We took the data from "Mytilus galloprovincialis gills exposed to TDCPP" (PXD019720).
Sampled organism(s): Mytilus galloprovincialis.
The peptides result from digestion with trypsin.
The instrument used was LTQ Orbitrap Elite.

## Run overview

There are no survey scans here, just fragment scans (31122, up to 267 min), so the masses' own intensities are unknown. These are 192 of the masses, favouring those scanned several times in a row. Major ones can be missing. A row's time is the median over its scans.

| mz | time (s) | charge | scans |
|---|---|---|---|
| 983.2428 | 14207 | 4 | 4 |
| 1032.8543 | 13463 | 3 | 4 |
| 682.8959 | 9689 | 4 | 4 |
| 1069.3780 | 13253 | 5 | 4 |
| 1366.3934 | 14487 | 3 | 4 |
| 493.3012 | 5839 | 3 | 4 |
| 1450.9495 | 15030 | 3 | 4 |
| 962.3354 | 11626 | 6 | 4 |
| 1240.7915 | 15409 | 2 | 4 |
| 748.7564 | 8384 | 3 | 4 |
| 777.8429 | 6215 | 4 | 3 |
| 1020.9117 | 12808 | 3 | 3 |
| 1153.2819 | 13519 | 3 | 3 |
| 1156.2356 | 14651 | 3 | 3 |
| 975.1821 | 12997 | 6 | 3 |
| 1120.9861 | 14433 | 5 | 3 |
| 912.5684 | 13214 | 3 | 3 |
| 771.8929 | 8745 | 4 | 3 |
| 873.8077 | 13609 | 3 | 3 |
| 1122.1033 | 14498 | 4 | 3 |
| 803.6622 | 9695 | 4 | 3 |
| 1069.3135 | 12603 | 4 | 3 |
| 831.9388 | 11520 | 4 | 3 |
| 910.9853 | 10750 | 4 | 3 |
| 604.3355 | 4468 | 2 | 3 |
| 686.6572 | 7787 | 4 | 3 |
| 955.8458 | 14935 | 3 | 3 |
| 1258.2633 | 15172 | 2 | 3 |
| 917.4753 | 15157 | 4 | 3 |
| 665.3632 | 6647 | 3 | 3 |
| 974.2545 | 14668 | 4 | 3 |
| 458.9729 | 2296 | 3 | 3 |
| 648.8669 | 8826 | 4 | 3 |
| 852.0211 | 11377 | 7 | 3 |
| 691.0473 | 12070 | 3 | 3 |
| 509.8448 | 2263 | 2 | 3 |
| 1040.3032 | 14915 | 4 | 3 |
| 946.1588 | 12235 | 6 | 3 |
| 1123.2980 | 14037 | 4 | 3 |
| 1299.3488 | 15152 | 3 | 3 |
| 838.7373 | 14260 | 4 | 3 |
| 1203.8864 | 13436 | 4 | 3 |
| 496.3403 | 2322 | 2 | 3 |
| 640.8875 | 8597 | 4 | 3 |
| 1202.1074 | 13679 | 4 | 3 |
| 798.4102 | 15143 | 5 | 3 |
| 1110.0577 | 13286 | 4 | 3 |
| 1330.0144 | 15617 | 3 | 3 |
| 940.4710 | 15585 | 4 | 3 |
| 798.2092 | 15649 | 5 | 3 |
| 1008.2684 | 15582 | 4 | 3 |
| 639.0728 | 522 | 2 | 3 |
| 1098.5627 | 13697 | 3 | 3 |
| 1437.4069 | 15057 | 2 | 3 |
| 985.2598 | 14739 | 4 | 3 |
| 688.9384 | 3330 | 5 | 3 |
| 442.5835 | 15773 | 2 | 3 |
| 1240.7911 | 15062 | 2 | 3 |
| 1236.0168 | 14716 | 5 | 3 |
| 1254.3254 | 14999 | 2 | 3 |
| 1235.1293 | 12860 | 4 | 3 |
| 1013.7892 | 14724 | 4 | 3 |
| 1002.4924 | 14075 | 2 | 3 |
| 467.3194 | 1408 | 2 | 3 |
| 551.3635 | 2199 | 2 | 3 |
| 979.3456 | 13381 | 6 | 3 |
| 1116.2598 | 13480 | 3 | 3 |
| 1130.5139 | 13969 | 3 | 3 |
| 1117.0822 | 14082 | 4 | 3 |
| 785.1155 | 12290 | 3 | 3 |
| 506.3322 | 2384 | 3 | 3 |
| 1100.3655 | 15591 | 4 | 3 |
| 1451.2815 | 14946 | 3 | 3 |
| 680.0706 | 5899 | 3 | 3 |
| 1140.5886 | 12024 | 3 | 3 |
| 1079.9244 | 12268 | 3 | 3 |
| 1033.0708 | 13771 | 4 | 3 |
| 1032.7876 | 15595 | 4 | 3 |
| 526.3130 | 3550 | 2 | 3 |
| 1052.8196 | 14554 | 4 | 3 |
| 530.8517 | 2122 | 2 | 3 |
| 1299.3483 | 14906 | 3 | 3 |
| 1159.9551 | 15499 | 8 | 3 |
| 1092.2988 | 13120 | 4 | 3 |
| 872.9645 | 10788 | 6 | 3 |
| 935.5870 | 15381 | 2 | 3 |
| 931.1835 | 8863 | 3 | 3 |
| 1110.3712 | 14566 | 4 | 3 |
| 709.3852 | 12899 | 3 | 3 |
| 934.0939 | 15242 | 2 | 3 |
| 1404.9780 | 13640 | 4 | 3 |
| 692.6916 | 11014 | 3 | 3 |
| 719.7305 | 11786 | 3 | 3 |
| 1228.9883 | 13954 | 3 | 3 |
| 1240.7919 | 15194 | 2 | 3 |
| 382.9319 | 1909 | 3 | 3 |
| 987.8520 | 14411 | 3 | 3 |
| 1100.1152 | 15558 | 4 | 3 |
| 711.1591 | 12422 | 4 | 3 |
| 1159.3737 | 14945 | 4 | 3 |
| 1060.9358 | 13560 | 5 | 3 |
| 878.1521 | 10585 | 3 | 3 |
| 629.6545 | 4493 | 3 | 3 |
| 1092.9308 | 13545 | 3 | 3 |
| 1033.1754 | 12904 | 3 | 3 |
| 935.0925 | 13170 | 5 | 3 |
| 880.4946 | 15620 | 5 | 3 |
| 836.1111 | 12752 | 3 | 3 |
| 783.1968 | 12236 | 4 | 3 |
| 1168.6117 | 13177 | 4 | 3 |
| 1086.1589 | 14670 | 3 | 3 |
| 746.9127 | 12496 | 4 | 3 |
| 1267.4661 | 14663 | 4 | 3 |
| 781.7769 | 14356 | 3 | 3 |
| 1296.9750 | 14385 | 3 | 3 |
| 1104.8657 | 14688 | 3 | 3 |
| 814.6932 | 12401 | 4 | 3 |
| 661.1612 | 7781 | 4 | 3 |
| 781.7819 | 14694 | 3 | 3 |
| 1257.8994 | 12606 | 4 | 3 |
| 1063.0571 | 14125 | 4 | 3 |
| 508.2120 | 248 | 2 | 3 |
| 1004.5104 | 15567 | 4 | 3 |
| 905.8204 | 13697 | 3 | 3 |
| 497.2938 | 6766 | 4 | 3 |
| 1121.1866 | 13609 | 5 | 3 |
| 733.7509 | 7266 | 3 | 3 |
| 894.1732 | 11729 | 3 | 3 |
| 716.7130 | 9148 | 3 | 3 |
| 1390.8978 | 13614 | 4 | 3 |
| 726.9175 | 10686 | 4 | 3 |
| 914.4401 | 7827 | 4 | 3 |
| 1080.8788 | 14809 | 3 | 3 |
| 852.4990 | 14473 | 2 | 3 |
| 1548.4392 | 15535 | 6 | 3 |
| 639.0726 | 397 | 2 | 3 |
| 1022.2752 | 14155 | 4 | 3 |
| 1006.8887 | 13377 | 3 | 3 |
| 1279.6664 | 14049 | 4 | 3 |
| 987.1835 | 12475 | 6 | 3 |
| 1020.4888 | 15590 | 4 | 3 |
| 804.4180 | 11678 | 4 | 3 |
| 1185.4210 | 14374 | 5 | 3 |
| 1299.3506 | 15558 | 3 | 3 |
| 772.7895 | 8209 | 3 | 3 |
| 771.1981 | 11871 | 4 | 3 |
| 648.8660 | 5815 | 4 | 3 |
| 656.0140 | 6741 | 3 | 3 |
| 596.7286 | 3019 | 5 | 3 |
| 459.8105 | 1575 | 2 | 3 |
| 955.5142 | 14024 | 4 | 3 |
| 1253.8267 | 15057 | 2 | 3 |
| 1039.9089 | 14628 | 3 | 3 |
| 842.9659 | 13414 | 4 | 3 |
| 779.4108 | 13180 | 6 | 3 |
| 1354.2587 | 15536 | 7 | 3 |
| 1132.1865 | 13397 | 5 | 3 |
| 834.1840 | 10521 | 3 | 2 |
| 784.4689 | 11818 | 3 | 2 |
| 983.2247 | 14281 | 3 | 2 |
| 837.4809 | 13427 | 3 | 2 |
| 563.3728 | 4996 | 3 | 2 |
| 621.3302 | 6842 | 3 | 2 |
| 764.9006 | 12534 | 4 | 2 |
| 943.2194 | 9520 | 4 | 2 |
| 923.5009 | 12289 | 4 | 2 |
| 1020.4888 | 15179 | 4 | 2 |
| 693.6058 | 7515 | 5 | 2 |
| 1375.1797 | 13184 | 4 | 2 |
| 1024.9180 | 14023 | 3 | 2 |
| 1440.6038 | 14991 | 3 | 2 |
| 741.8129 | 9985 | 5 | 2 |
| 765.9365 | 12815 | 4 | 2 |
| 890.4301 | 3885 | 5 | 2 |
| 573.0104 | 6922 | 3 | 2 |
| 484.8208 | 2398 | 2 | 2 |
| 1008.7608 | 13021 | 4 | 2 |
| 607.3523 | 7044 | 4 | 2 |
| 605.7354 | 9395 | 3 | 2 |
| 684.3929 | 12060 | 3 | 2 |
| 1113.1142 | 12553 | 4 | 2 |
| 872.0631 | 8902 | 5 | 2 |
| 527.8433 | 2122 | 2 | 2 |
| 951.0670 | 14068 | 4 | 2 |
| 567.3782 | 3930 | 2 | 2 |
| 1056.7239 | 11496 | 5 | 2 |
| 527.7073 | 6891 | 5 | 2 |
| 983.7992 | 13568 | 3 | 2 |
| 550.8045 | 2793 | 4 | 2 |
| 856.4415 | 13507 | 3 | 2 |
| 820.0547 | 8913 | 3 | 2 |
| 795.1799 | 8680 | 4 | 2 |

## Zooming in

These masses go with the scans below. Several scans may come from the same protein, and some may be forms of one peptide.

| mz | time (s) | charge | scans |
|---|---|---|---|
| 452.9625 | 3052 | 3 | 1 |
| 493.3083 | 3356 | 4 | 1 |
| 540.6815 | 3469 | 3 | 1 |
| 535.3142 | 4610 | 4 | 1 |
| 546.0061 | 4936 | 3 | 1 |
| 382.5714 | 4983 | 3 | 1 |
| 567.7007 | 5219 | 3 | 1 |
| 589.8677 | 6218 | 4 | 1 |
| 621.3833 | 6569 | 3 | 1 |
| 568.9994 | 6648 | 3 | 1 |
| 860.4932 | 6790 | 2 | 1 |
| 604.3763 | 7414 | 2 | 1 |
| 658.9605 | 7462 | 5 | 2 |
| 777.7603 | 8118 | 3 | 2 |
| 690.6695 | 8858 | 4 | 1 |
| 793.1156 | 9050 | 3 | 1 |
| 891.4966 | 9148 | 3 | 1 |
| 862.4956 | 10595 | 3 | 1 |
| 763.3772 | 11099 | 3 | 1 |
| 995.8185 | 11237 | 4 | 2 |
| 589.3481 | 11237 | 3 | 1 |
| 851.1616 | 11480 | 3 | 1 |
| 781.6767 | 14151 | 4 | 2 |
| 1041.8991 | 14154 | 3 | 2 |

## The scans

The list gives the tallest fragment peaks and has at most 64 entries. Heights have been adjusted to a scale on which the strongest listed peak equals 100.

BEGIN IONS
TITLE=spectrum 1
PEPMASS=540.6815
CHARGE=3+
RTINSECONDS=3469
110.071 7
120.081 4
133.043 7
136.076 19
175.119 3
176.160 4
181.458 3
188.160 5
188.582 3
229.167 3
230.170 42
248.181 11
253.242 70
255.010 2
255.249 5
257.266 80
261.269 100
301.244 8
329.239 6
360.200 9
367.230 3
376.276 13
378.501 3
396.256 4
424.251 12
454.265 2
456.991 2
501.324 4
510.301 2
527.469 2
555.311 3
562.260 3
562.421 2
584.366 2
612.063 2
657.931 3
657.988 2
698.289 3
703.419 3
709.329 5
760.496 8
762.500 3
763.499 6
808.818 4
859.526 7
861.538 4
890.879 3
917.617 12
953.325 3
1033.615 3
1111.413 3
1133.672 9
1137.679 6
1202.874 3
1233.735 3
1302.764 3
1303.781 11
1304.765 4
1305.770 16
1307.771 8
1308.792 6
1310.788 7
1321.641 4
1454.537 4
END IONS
Annotation:
230.170,intact tag
301.244,a1
329.239,b1
376.276,y1
501.324,b3
584.366,b4-H2O
703.419,b5
917.617,y4
Likeliest peptide: (+229.16)-VTATTPSK(+229.16)K(+229.16)
Match confidence: 90%

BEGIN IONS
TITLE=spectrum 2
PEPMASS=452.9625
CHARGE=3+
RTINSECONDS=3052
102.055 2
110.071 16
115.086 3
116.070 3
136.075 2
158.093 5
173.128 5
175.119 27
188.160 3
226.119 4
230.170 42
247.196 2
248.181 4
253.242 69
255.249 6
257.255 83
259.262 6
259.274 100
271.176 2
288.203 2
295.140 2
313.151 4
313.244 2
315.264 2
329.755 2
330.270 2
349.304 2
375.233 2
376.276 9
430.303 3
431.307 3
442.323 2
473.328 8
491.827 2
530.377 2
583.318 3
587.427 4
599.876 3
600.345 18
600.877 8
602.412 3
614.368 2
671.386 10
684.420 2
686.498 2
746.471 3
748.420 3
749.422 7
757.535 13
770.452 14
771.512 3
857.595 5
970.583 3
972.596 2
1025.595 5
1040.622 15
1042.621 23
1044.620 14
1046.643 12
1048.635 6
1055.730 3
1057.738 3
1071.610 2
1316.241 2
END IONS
Annotation:
158.093,y1-NH3
175.119,y1
230.170,intact tag
271.176,y2-NH3
288.203,y2
375.233,y3
491.827,b5 2+
583.318,y5-NH3
587.427,b1
600.345,y5
671.386,y6
686.498,b2
757.535,b3
770.452,y7
Likeliest peptide: (+229.16)-K(+229.16)VAPQSIR
Match confidence: 99%

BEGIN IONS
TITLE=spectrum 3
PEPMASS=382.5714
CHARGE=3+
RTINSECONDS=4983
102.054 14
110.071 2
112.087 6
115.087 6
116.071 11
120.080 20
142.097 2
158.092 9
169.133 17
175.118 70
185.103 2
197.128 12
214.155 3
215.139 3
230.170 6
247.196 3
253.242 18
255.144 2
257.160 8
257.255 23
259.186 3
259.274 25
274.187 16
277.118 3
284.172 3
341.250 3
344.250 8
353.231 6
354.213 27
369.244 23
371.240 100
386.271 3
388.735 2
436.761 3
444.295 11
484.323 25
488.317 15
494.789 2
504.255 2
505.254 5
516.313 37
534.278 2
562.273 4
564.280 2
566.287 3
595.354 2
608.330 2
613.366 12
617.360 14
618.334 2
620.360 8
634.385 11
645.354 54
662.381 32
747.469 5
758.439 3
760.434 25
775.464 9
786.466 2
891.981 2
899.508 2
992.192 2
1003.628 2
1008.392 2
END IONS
Annotation:
102.054,imm. E
112.087,imm. R-NH3
120.080,imm. F
158.092,y1-NH3
169.133,internal-PV-CO
175.118,y1
197.128,internal-PV
230.170,intact tag
257.160,y2-NH3
274.187,y2
277.118,internal-FE
353.231,y3-H2O
354.213,y3-NH3
371.240,y3
386.271,b1
436.761,b5 2+
484.323,y4
516.313,b2-NH3
595.354,y5-H2O
613.366,y5
634.385,a3
645.354,b3-NH3
662.381,b3
747.469,a4
758.439,b4-NH3
760.434,y6
775.464,b4
Likeliest peptide: (+229.16)-RFEIPVR
Match confidence: 99%

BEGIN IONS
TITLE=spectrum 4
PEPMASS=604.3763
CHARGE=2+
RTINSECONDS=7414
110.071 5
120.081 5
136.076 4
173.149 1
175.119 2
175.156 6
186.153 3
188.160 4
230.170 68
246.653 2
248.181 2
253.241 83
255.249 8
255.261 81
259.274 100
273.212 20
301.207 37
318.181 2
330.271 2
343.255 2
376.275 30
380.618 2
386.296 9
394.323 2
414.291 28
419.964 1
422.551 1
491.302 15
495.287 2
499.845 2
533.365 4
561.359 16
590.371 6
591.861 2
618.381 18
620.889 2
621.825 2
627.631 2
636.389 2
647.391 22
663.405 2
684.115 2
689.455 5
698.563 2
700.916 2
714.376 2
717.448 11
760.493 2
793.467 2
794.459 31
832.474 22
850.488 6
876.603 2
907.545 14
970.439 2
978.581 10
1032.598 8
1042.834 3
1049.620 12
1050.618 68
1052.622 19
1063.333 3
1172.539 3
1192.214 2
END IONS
Annotation:
120.081,imm. F
230.170,intact tag
273.212,a1
301.207,b1
318.181,internal-LFG
376.275,y1
386.296,a2
414.291,b2
491.302,y2
533.365,a3
561.359,b3
590.371,y3
618.381,b4
647.391,y4
689.455,a5
717.448,b5
794.459,y5
832.474,b6
907.545,y6
Likeliest peptide: (+229.16)-ALFGVDK(+229.16)
Match confidence: 99%

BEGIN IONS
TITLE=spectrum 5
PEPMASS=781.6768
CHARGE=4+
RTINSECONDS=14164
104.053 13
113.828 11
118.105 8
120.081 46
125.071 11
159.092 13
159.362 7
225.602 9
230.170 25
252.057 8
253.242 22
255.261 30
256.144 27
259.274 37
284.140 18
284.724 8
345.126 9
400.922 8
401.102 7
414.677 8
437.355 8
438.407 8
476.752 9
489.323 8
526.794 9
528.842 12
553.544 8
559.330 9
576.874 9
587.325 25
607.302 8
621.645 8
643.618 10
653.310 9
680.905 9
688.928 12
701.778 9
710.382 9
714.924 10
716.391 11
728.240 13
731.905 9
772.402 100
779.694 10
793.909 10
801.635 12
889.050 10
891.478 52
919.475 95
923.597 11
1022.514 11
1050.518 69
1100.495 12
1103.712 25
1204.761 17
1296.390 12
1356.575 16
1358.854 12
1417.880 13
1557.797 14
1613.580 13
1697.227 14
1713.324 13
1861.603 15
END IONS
Annotation:
104.053,imm. M
120.081,imm. F
159.092,imm. W
230.170,intact tag
559.330,a3
587.325,b3
772.402,b5
891.478,a6
919.475,b6
1022.514,a7
1050.518,b7
1103.712,y5
1204.761,y6
Likeliest peptide: (+229.16)-DLEQGFMPWLMDQVTEQLK(+229.16)K(+229.16)
Match confidence: 90%

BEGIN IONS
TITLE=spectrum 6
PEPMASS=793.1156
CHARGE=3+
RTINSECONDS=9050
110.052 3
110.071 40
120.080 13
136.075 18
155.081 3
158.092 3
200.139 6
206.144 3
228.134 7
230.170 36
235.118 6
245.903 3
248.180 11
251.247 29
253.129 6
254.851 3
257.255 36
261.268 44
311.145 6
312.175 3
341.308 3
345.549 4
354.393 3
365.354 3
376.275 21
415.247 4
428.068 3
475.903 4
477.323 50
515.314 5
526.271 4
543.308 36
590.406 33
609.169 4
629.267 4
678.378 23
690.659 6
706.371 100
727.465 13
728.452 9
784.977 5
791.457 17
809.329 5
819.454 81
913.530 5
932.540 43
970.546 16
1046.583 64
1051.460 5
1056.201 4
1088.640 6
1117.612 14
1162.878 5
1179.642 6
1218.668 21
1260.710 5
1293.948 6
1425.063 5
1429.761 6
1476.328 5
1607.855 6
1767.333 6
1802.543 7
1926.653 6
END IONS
Annotation:
110.071,imm. H
120.080,imm. F
136.075,imm. Y
200.139,internal-IN-CO
228.134,internal-IN
230.170,intact tag
376.275,y1
415.247,b2
477.323,y2
515.314,a3
543.308,b3
590.406,y3
678.378,a4
706.371,b4
727.465,y4
791.457,a5
819.454,b5
913.530,y6
932.540,b6
970.546,y7
1046.583,b7
1117.612,y8
1218.668,y9
1260.710,b9
Likeliest peptide: (+229.16)-QGQYIINITFGGEHITK(+229.16)
Match confidence: 99%

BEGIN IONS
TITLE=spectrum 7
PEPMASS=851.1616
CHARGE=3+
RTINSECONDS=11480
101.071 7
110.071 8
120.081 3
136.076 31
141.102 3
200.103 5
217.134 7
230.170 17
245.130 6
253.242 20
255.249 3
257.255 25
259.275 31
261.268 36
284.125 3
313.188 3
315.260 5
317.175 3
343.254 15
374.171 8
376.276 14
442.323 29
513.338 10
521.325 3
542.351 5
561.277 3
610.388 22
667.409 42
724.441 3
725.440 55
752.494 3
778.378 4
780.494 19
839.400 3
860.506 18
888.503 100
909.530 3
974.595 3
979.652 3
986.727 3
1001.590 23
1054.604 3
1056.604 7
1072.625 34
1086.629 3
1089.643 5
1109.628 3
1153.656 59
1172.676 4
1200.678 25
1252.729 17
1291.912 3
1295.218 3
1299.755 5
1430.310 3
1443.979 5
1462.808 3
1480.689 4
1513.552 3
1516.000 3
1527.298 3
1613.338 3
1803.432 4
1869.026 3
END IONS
Annotation:
101.071,imm. Q
110.071,imm. H
120.081,imm. F
136.076,imm. Y
200.103,internal-AQ
217.134,internal-PF-CO
230.170,intact tag
245.130,internal-PF
284.125,internal-PEG
313.188,internal-IAQ
315.260,a1
343.254,b1
374.171,internal-PFE
376.276,y1
442.323,b2
513.338,y2
610.388,y3
667.409,y4
725.440,b5
780.494,y5
860.506,a6
888.503,b6
909.530,y6
1001.590,b7
1054.604,b8-H2O
1056.604,y7
1072.625,b8
1153.656,y8
1200.678,b9
1252.729,y9
1299.755,b10
Likeliest peptide: (+229.16)-LVPEGYIAQVVPFELGPHK(+229.16)
Match confidence: 99%

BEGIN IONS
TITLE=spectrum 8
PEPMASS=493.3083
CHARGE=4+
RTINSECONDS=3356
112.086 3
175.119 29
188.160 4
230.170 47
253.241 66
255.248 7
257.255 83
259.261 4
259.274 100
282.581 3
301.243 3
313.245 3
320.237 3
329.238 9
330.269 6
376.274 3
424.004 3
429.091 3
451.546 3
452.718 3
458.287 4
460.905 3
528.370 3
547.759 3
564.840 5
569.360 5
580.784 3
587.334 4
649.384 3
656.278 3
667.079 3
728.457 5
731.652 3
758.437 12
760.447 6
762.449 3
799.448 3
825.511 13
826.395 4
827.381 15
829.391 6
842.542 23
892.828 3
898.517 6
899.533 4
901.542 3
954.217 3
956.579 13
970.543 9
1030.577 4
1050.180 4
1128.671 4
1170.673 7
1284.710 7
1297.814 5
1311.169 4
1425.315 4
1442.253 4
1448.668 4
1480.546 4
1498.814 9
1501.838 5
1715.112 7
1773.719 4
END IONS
Annotation:
112.086,imm. R-NH3
175.119,y1
230.170,intact tag
301.243,a1
329.238,b1
458.287,b4 2+
564.840,b6 2+
728.457,y4-NH3
825.511,y5-NH3
842.542,y5
956.579,y6
1128.671,b6
1170.673,y8
1284.710,y9
Likeliest peptide: (+229.16)-VK(+229.16)NDVNPNK(+229.16)VR
Match confidence: 99%

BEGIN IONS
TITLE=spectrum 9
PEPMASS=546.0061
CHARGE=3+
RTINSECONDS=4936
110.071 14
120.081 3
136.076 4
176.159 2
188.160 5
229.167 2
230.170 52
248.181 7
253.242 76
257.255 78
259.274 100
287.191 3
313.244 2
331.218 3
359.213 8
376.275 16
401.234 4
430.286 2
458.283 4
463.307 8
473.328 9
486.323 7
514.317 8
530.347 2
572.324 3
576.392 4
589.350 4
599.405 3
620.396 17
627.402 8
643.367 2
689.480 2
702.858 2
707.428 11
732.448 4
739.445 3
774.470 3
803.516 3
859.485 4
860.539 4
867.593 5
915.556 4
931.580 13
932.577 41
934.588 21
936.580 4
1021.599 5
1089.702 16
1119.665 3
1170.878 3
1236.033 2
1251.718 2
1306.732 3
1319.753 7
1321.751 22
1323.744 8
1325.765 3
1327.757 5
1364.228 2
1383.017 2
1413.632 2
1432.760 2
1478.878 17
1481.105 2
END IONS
Annotation:
120.081,imm. F
230.170,intact tag
331.218,a1
359.213,b1
376.275,y1
430.286,a2
458.283,b2
572.324,b3
620.396,y3
707.428,y4
Likeliest peptide: (+229.16)-EVNK(+229.16)SPFK(+229.16)
Match confidence: 90%

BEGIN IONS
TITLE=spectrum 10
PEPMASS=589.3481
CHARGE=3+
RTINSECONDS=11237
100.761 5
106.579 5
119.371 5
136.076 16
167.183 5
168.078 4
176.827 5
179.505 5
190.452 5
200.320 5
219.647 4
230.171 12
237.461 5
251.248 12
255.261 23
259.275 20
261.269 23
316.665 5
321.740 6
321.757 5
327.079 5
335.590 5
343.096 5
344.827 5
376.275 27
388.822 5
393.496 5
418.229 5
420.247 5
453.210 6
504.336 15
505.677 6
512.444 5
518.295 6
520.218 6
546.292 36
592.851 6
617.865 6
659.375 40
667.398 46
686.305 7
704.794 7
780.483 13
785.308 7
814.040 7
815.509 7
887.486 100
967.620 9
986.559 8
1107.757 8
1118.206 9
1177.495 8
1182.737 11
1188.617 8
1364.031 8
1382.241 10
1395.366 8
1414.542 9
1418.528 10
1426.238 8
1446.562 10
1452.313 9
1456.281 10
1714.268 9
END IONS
Annotation:
136.076,imm. Y
230.171,intact tag
376.275,y1
418.229,b2
504.336,y2
518.295,a3
546.292,b3
659.375,b4
667.398,y3
780.483,y4
887.486,b6
986.559,b7
Likeliest peptide: (+229.16)-MGQILDVIYQK(+229.16)
Match confidence: 99%

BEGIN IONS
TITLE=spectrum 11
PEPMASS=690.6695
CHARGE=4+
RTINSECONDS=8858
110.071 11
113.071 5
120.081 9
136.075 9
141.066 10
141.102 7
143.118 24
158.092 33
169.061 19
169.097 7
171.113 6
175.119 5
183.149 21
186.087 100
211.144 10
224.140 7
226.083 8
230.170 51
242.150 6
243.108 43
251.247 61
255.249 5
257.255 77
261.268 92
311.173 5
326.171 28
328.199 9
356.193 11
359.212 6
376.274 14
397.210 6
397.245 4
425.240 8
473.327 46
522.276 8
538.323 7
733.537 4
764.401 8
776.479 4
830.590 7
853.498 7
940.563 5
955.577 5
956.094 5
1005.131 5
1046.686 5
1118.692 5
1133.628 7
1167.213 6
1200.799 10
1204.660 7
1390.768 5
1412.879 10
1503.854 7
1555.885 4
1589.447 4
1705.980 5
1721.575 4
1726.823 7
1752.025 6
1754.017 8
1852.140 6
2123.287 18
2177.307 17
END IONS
Annotation:
158.092,a2
169.061,b2-NH3
186.087,b2
226.083,b3-NH3
230.170,intact tag
242.150,internal-AGI
243.108,b3
326.171,internal-PLD
328.199,a4
356.193,b4
376.274,y1
397.210,internal-APLD
425.240,internal-PLDV
473.327,y2
538.323,internal-PLDVL
776.479,y10-NH3 2+
830.590,y3
1118.692,y16 2+
1167.213,y17 2+
1200.799,y7
1412.879,y9
2123.287,y15
Likeliest peptide: NAGIAPLDVLVQRPDGSLIK(+229.16)PK(+229.16)
Match confidence: 99%

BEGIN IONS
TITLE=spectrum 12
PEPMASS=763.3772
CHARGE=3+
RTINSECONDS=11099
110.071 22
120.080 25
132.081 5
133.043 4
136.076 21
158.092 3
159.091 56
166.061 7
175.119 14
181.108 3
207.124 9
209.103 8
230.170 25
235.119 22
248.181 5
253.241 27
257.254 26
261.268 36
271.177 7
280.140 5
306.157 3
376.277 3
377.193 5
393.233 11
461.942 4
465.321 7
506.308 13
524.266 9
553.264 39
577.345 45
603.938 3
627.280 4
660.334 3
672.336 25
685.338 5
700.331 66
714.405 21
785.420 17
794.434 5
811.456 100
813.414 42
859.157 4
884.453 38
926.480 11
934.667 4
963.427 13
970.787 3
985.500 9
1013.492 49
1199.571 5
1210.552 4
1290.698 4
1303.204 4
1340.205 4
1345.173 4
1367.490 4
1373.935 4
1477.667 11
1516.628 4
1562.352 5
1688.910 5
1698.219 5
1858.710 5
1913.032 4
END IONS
Annotation:
110.071,imm. H
120.080,imm. F
133.043,imm. C(cam)
136.076,imm. Y
158.092,y1-NH3
159.091,imm. W
175.119,y1
181.108,internal-HA-CO
207.124,internal-PH-CO
209.103,internal-HA
230.170,intact tag
235.119,internal-PH
271.177,y2-NH3
280.140,internal-HAA
306.157,internal-PHA
377.193,internal-PHAA
393.233,b1
506.308,y4
553.264,b2
577.345,y5
672.336,a3
700.331,b3
714.405,y6
785.420,a4
794.434,y7-NH3
811.456,y7
813.414,b4
884.453,b5
926.480,y8
985.500,a6
1013.492,b6
1199.571,b7
1477.667,b9
Likeliest peptide: (+229.16)-YC(+57.02)FIAEWYDPHAAFIR
Match confidence: 99%

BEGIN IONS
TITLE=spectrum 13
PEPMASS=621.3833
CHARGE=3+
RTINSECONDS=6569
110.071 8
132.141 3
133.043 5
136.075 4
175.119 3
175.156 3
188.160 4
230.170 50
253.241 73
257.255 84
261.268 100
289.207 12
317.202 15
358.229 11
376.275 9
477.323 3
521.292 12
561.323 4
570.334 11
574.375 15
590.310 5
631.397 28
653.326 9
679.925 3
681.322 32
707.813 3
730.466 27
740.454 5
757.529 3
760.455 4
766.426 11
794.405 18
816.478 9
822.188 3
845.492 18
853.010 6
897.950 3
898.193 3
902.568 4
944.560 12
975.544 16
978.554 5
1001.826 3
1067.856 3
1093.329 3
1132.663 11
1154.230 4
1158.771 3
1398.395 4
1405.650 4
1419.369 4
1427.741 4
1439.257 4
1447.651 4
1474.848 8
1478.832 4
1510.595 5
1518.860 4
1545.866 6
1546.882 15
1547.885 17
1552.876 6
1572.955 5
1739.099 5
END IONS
Annotation:
230.170,intact tag
289.207,a1
317.202,b1
376.275,y1
477.323,y2
561.323,b3
574.375,y3
631.397,y4
730.466,y5
845.492,y6
944.560,y7
Likeliest peptide: (+229.16)-SPFK(+229.16)VDVGPTK(+229.16)
Match confidence: 99%

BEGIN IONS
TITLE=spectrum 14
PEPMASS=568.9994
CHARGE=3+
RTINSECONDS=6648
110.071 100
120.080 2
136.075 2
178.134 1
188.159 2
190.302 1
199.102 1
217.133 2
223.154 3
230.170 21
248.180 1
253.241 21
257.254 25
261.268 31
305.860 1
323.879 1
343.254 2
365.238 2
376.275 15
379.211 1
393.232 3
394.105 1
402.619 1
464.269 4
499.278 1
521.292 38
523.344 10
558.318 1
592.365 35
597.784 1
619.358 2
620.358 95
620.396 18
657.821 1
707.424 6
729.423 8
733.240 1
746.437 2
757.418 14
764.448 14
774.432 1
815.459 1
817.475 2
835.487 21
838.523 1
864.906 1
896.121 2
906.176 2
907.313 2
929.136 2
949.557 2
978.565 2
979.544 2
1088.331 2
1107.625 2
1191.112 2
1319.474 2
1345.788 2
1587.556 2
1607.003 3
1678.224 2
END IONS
Annotation:
110.071,imm. H
120.080,imm. F
136.075,imm. Y
230.170,intact tag
365.238,a1
376.275,y1
379.211,b5 2+
393.232,b1
464.269,b2
521.292,b3
523.344,y2
592.365,a4
620.358,b4
620.396,y3
707.424,y4
729.423,a5
746.437,y5-H2O
757.418,b5
764.448,y5
817.475,y6-H2O
835.487,y6
Likeliest peptide: (+229.16)-YAGVHIAGSPFK(+229.16)
Match confidence: 99%

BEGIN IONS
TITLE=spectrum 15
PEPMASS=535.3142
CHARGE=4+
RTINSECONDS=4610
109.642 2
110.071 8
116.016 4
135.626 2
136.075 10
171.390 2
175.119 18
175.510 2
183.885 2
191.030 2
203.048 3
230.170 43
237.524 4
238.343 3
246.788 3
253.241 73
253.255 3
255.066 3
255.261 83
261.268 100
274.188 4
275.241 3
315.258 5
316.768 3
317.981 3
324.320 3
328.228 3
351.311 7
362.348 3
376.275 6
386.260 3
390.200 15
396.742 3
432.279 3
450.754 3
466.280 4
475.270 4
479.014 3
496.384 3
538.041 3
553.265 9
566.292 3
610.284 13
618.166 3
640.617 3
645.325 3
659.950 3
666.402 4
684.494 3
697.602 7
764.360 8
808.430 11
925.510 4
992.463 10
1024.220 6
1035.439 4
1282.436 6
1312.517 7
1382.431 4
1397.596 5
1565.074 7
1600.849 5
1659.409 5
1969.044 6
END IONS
Annotation:
136.075,imm. Y
175.119,y1
230.170,intact tag
274.188,y2
386.260,y5-H2O 2+
390.200,b1
553.265,b2
610.284,b3
764.360,b5
992.463,b7
Likeliest peptide: (+229.16)-C(+57.02)YGPGLDK(+229.16)TK(+229.16)GVR
Match confidence: 95%

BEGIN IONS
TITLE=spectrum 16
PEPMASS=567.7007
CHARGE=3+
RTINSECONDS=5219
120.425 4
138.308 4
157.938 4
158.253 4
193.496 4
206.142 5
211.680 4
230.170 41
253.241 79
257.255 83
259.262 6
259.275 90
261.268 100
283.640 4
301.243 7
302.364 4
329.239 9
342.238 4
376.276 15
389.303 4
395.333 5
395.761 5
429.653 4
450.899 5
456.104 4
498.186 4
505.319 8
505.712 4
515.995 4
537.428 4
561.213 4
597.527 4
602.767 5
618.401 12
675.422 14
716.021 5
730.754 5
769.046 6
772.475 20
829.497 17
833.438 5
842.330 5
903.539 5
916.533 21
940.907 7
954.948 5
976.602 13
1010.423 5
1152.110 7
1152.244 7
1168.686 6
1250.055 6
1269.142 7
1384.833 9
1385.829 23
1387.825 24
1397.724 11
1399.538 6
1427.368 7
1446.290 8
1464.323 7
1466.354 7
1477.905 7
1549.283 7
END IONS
Annotation:
230.170,intact tag
301.243,a1
329.239,b1
376.276,y1
505.319,y2
618.401,y3
675.422,y4
772.475,y5
829.497,y6
916.533,y7
Likeliest peptide: (+229.16)-VK(+229.16)VSGPGLEK(+229.16)
Match confidence: 90%

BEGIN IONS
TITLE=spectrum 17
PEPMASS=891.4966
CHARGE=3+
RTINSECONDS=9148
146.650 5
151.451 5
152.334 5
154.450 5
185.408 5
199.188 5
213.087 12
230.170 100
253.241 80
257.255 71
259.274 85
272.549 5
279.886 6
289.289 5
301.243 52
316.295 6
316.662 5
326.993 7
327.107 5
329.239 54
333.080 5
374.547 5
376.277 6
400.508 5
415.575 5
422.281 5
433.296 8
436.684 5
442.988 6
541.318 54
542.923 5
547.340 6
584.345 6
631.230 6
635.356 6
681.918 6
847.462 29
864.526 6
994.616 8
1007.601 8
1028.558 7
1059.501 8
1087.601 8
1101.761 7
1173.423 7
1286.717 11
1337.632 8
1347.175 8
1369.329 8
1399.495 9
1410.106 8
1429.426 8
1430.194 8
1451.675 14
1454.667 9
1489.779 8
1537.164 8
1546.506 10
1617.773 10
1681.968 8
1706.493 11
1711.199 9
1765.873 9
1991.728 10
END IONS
Annotation:
230.170,intact tag
301.243,a1
329.239,b1
376.277,y1
433.296,y2
541.318,b3
547.340,y3
847.462,y5
1059.501,y7-NH3
1337.632,y9
1451.675,y10
Likeliest peptide: (+229.16)-VPDIPIK(+229.16)NFNNDWNNGK(+229.16)
Match confidence: 99%

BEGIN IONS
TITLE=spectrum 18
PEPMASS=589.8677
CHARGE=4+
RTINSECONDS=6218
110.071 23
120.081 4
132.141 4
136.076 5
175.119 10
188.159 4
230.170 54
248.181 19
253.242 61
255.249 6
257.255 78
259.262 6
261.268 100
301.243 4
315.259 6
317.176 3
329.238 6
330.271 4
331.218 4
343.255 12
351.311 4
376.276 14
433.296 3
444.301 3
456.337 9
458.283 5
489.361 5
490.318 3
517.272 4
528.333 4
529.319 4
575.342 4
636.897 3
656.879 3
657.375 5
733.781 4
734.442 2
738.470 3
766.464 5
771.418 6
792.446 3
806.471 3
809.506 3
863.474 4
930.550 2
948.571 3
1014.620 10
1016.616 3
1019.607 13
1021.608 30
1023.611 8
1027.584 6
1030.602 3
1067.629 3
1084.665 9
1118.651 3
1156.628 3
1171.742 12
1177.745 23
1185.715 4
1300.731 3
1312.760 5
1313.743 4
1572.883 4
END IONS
Annotation:
175.119,y1
230.170,intact tag
301.243,a1
329.238,b1
517.272,y4
636.897,b8 2+
1014.620,y14 2+
1067.629,y7-NH3
1084.665,y7
1171.742,b7
1185.715,y8
1300.731,y9
Likeliest peptide: (+229.16)-VK(+229.16)VTGLDTPIK(+229.16)VNER
Match confidence: 90%

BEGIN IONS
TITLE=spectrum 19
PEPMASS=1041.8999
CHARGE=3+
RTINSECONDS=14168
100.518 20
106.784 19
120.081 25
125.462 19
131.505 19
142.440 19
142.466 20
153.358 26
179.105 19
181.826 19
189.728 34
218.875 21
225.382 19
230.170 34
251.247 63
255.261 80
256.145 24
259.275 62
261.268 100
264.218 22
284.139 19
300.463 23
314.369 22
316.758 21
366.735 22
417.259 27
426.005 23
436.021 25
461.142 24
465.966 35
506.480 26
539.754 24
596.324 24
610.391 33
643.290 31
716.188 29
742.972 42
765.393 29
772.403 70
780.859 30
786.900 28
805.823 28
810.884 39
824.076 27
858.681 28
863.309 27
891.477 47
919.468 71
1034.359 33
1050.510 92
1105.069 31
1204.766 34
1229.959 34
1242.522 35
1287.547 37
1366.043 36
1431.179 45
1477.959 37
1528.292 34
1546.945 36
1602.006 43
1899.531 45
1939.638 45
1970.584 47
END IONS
Same neutral mass as scan 5, at another charge and at about the same time. Recurring here: that scan's b5, b6, b7 and y6.
Annotation:
120.081,imm. F
230.170,intact tag
772.403,b5
891.477,a6
919.468,b6
1050.510,b7
1204.766,y6
Likeliest peptide: (+229.16)-DLEQGFMPWLMDQVTEQLK(+229.16)K(+229.16)
Match confidence: 90%

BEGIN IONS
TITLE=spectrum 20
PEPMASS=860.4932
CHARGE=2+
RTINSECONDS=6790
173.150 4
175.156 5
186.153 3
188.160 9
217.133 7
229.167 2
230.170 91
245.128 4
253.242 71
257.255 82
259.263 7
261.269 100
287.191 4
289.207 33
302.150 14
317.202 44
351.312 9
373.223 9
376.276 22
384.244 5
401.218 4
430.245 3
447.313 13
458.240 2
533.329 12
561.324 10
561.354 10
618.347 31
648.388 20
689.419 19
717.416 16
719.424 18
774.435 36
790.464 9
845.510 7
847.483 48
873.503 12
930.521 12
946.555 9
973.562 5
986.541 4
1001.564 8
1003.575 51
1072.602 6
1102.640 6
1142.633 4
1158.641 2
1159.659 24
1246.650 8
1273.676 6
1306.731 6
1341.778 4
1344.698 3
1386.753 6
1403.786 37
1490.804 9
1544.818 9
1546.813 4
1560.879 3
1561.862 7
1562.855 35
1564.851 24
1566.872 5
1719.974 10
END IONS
Annotation:
217.133,internal-PF-CO
230.170,intact tag
245.128,internal-PF
289.207,a1
302.150,internal-PFG
317.202,b1
376.276,y1
401.218,internal-PFGV
447.313,y2
458.240,internal-PFGVG
533.329,a3
561.324,b3
561.354,y3
618.347,b4
648.388,y4
689.419,a5
717.416,b5
719.424,y5
774.435,b6
790.464,y6
845.510,a7
847.483,y7
873.503,b7
930.521,b8
946.555,y8
973.562,a9
986.541,y9-NH3
1001.564,b9
1003.575,y9
1072.602,b10
1102.640,y10
1142.633,y11-NH3
1159.659,y11
1273.676,b12
1306.731,y12
1344.698,b13
1386.753,y13-NH3
1403.786,y13
1719.974,parent
Likeliest peptide: (+229.16)-SPFGVGVGAASNAK(+229.16)
Match confidence: 99%

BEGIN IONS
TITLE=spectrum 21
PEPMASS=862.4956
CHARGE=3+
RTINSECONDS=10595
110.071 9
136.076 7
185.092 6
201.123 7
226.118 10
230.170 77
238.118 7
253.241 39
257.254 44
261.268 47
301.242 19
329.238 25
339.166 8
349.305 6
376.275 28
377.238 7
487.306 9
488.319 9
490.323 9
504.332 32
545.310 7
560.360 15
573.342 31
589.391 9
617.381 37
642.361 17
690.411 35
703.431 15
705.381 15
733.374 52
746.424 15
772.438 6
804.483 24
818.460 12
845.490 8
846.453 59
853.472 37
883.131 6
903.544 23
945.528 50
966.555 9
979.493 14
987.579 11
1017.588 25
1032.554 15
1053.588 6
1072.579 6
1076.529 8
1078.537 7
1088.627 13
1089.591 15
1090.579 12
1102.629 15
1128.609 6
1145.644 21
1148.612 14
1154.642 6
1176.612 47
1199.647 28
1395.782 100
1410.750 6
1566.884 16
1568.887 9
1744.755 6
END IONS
Annotation:
226.118,internal-AGP
230.170,intact tag
376.275,y1
377.238,b1
490.323,b2
560.360,y3
589.391,b3
617.381,y4
703.431,b4
746.424,y5
804.483,b5
845.490,y6
903.544,b6
1017.588,b7
1088.627,b8
1102.629,y9
1128.609,b9-NH3
1145.644,b9
1568.887,y15
Likeliest peptide: (+229.16)-FLVNTVNAGPGALGVTVEGPSK(+229.16)
Match confidence: 99%

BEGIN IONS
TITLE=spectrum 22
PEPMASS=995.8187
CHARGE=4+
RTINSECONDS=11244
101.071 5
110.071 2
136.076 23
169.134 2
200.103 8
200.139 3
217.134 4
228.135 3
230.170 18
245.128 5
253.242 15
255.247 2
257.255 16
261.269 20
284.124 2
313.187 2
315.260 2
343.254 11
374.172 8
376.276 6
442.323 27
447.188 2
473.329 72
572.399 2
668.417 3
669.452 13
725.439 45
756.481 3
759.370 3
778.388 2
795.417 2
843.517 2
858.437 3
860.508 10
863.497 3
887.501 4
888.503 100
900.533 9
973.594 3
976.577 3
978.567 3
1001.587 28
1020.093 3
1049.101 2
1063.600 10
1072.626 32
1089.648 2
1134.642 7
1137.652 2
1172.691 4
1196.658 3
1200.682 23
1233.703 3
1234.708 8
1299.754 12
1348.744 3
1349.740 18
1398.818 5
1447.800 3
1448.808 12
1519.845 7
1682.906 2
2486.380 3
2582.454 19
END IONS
Relative to scan 7, the neutral mass is about 1428.78 Da heavier. Recurring here: scan 7's b2, b5, b6, b7, b8, b9, b10 and y1. Shifted by that mass: that scan's y8 to 2582.454 (y20 here).
Annotation:
101.071,imm. Q
110.071,imm. H
136.076,imm. Y
200.103,internal-AQ
200.139,internal-QV-CO
217.134,internal-PF-CO
228.135,internal-QV
230.170,intact tag
245.128,internal-PF
284.124,internal-PEG
313.187,internal-IAQ
315.260,a1
343.254,b1
374.172,internal-PFE
376.276,y1
442.323,b2
447.188,internal-PEGY
473.329,y2
572.399,y3
668.417,b4
669.452,y4
725.439,b5
756.481,y5
843.517,y6
860.508,a6
888.503,b6
900.533,y7
973.594,a7
1001.587,b7
1020.093,y15 2+
1063.600,y8
1072.626,b8
1134.642,y9
1172.691,a9
1200.682,b9
1233.703,y10
1299.754,b10
1348.744,y11
1398.818,b11
1447.800,y12
2582.454,y20
Likeliest peptide: (+229.16)-LVPEGYIAQVVPFELGPHK(+229.16)VDVAYGSSPVPK(+229.16)
Match confidence: 99%

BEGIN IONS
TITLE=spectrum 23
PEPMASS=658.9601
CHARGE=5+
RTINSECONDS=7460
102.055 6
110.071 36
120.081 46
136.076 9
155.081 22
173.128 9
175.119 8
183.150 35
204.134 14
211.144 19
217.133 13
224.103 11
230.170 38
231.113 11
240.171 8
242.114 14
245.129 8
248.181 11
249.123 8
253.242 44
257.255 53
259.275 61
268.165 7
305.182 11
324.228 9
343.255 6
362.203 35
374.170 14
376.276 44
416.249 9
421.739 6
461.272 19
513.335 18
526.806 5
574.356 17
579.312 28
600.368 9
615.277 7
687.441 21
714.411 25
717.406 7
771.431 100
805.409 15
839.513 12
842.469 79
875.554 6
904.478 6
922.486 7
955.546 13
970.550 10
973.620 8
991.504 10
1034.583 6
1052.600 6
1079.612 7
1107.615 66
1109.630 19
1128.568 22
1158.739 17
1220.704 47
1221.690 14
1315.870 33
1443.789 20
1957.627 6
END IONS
Annotation:
102.055,imm. E
110.071,imm. H
120.081,imm. F
155.081,internal-PG
183.150,internal-IP-CO
211.144,internal-IP
217.133,internal-PF-CO
224.103,internal-PGS-H2O
230.170,intact tag
231.113,internal-FT-H2O
242.114,internal-PGS
245.129,internal-PF
249.123,internal-FT
268.165,internal-IPG
374.170,internal-PFE
376.276,y1
421.739,y7 2+
513.335,y2
526.806,y9 2+
600.368,y3
615.277,internal-PGSPFE
714.411,y5
771.431,y6
839.513,b3
842.469,y7
955.546,y8
970.550,b4
1052.600,y9
1079.612,a5
1107.615,b5
1109.630,y10
1220.704,b6
1443.789,b9-H2O
Likeliest peptide: (+229.16)-HK(+229.16)DMHIPGSPFEFTVGPIAGGGSHK(+229.16)
Match confidence: 99%

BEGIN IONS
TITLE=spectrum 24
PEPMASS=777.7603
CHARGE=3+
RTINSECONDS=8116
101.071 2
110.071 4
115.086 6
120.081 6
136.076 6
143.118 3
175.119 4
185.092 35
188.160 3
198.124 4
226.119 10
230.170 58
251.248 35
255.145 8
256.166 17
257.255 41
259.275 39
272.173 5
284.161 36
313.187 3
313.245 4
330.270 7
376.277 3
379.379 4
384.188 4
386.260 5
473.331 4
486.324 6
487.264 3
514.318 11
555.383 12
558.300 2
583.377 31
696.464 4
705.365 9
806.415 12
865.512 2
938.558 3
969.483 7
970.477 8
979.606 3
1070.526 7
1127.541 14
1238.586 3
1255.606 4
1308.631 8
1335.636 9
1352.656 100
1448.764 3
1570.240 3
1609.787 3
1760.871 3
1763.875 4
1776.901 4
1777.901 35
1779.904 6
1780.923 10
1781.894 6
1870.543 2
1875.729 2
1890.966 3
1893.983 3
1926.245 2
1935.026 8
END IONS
Annotation:
101.071,imm. Q
120.081,imm. F
136.076,imm. Y
175.119,y1
185.092,b2
198.124,internal-PQ-CO
226.119,internal-PQ
230.170,intact tag
255.145,y2-NH3
256.166,a3
272.173,y2
284.161,b3
384.188,internal-PQGT
486.324,internal-QK(+229.16)
487.264,y4
558.300,y5
583.377,internal-PQK(+229.16)
696.464,internal-LPQK(+229.16)
705.365,y6
806.415,y7
865.512,internal-PQK(+229.16)PQG
969.483,y8
979.606,b7
1070.526,y9
1127.541,y10
1238.586,y11-NH3
1255.606,y11
1335.636,y12-NH3
1352.656,y12
1935.026,y15
Likeliest peptide: (+42.01)-AAVLPQK(+229.16)PQGTYTFASQPR
Match confidence: 99%

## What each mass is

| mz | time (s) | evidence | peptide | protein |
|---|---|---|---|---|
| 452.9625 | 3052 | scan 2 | (+229.16)-K(+229.16)VAPQSIR | Nucleoside-diphosphate kinase (A0A8B6C6M3) |
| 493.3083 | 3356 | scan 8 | (+229.16)-VK(+229.16)NDVNPNK(+229.16)VR | Calponin-homology (CH) domain-containing protein (A0A8B6CDM1) |
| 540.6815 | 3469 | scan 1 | (+229.16)-VTATTPSK(+229.16)K(+229.16) | Calponin-homology (CH) domain-containing protein (A0A8B6CDM1) |
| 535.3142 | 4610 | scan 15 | (+229.16)-C(+57.02)YGPGLDK(+229.16)TK(+229.16)GVR | Calponin-homology (CH) domain-containing protein (A0A8B6CDM1) |
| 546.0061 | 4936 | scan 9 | (+229.16)-EVNK(+229.16)SPFK(+229.16) | Calponin-homology (CH) domain-containing protein (A0A8B6CDM1) |
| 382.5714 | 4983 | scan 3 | (+229.16)-RFEIPVR | Calponin-homology (CH) domain-containing protein (A0A8B6CDM1) |
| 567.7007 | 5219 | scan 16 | (+229.16)-VK(+229.16)VSGPGLEK(+229.16) | Calponin-homology (CH) domain-containing protein (A0A8B6CDM1) |
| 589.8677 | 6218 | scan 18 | (+229.16)-VK(+229.16)VTGLDTPIK(+229.16)VNER | Calponin-homology (CH) domain-containing protein (A0A8B6CDM1) |
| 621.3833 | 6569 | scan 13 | (+229.16)-SPFK(+229.16)VDVGPTK(+229.16) | Calponin-homology (CH) domain-containing protein (A0A8B6CDM1) |
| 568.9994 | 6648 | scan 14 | (+229.16)-YAGVHIAGSPFK(+229.16) | Calponin-homology (CH) domain-containing protein (A0A8B6CDM1) |
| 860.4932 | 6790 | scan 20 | (+229.16)-SPFGVGVGAASNAK(+229.16) | Calponin-homology (CH) domain-containing protein (A0A8B6CDM1) |
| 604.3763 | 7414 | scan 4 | (+229.16)-ALFGVDK(+229.16) | Nucleoside-diphosphate kinase (A0A8B6C6M3) |
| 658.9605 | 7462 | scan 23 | (+229.16)-HK(+229.16)DMHIPGSPFEFTVGPIAGGGSHK(+229.16) | Calponin-homology (CH) domain-containing protein (A0A8B6CDM1) |
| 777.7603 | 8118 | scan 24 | (+42.01)-AAVLPQK(+229.16)PQGTYTFASQPR | Radial spoke 3 protein (A0A8B6HJ18) |
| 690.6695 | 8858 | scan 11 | NAGIAPLDVLVQRPDGSLIK(+229.16)PK(+229.16) | Calponin-homology (CH) domain-containing protein (A0A8B6CDM1) |
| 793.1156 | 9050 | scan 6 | (+229.16)-QGQYIINITFGGEHITK(+229.16) | Calponin-homology (CH) domain-containing protein (A0A8B6CDM1) |
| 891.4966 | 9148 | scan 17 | (+229.16)-VPDIPIK(+229.16)NFNNDWNNGK(+229.16) | Calponin-homology (CH) domain-containing protein (A0A8B6CDM1) |
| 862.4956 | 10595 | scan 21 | (+229.16)-FLVNTVNAGPGALGVTVEGPSK(+229.16) | Calponin-homology (CH) domain-containing protein (A0A8B6CDM1) |
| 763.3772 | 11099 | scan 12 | (+229.16)-YC(+57.02)FIAEWYDPHAAFIR | Nucleoside-diphosphate kinase (A0A8B6C6M3) |
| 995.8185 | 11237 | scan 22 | (+229.16)-LVPEGYIAQVVPFELGPHK(+229.16)VDVAYGSSPVPK(+229.16) | Calponin-homology (CH) domain-containing protein (A0A8B6CDM1) |
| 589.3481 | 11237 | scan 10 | (+229.16)-MGQILDVIYQK(+229.16) | Nucleoside-diphosphate kinase (A0A8B6C6M3) |
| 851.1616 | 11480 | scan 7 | (+229.16)-LVPEGYIAQVVPFELGPHK(+229.16) | Calponin-homology (CH) domain-containing protein (A0A8B6CDM1) |
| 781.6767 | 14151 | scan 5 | (+229.16)-DLEQGFMPWLMDQVTEQLK(+229.16)K(+229.16) | Radial spoke 3 protein (A0A8B6HJ18) |
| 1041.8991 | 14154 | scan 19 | (+229.16)-DLEQGFMPWLMDQVTEQLK(+229.16)K(+229.16) | Radial spoke 3 protein (A0A8B6HJ18) |

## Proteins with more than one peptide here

- Scans 1, 3, 6, 7, 8, 9, 11, 13, 14, 15, 16, 17, 18, 20, 21, 22 and 23: 17 peptides of Calponin-homology (CH) domain-containing protein (MGAL_10B092334B, A0A8B6CDM1). These scans cover residues 30-46, 214-221, 322-335, 404-431, 756-764, 860-866, 913-927, 1247-1277, 1573-1596, 1705-1726, 2161-2170, 2301-2325, 2534-2555 and 2585-2596 of its 2730 residues.
- Scans 2, 4, 10 and 12: 4 peptides of Nucleoside-diphosphate kinase (MGAL_10B068071, A0A8B6C6M3). These scans cover residues 7-22, 107-117, 187-194 and 343-349 of its 378 residues.
- Scans 5, 19 and 24: 2 peptides of Radial spoke 3 protein (MGAL_10B012158, A0A8B6HJ18). These scans cover residues 2-20 and 289-308 of its 403 residues.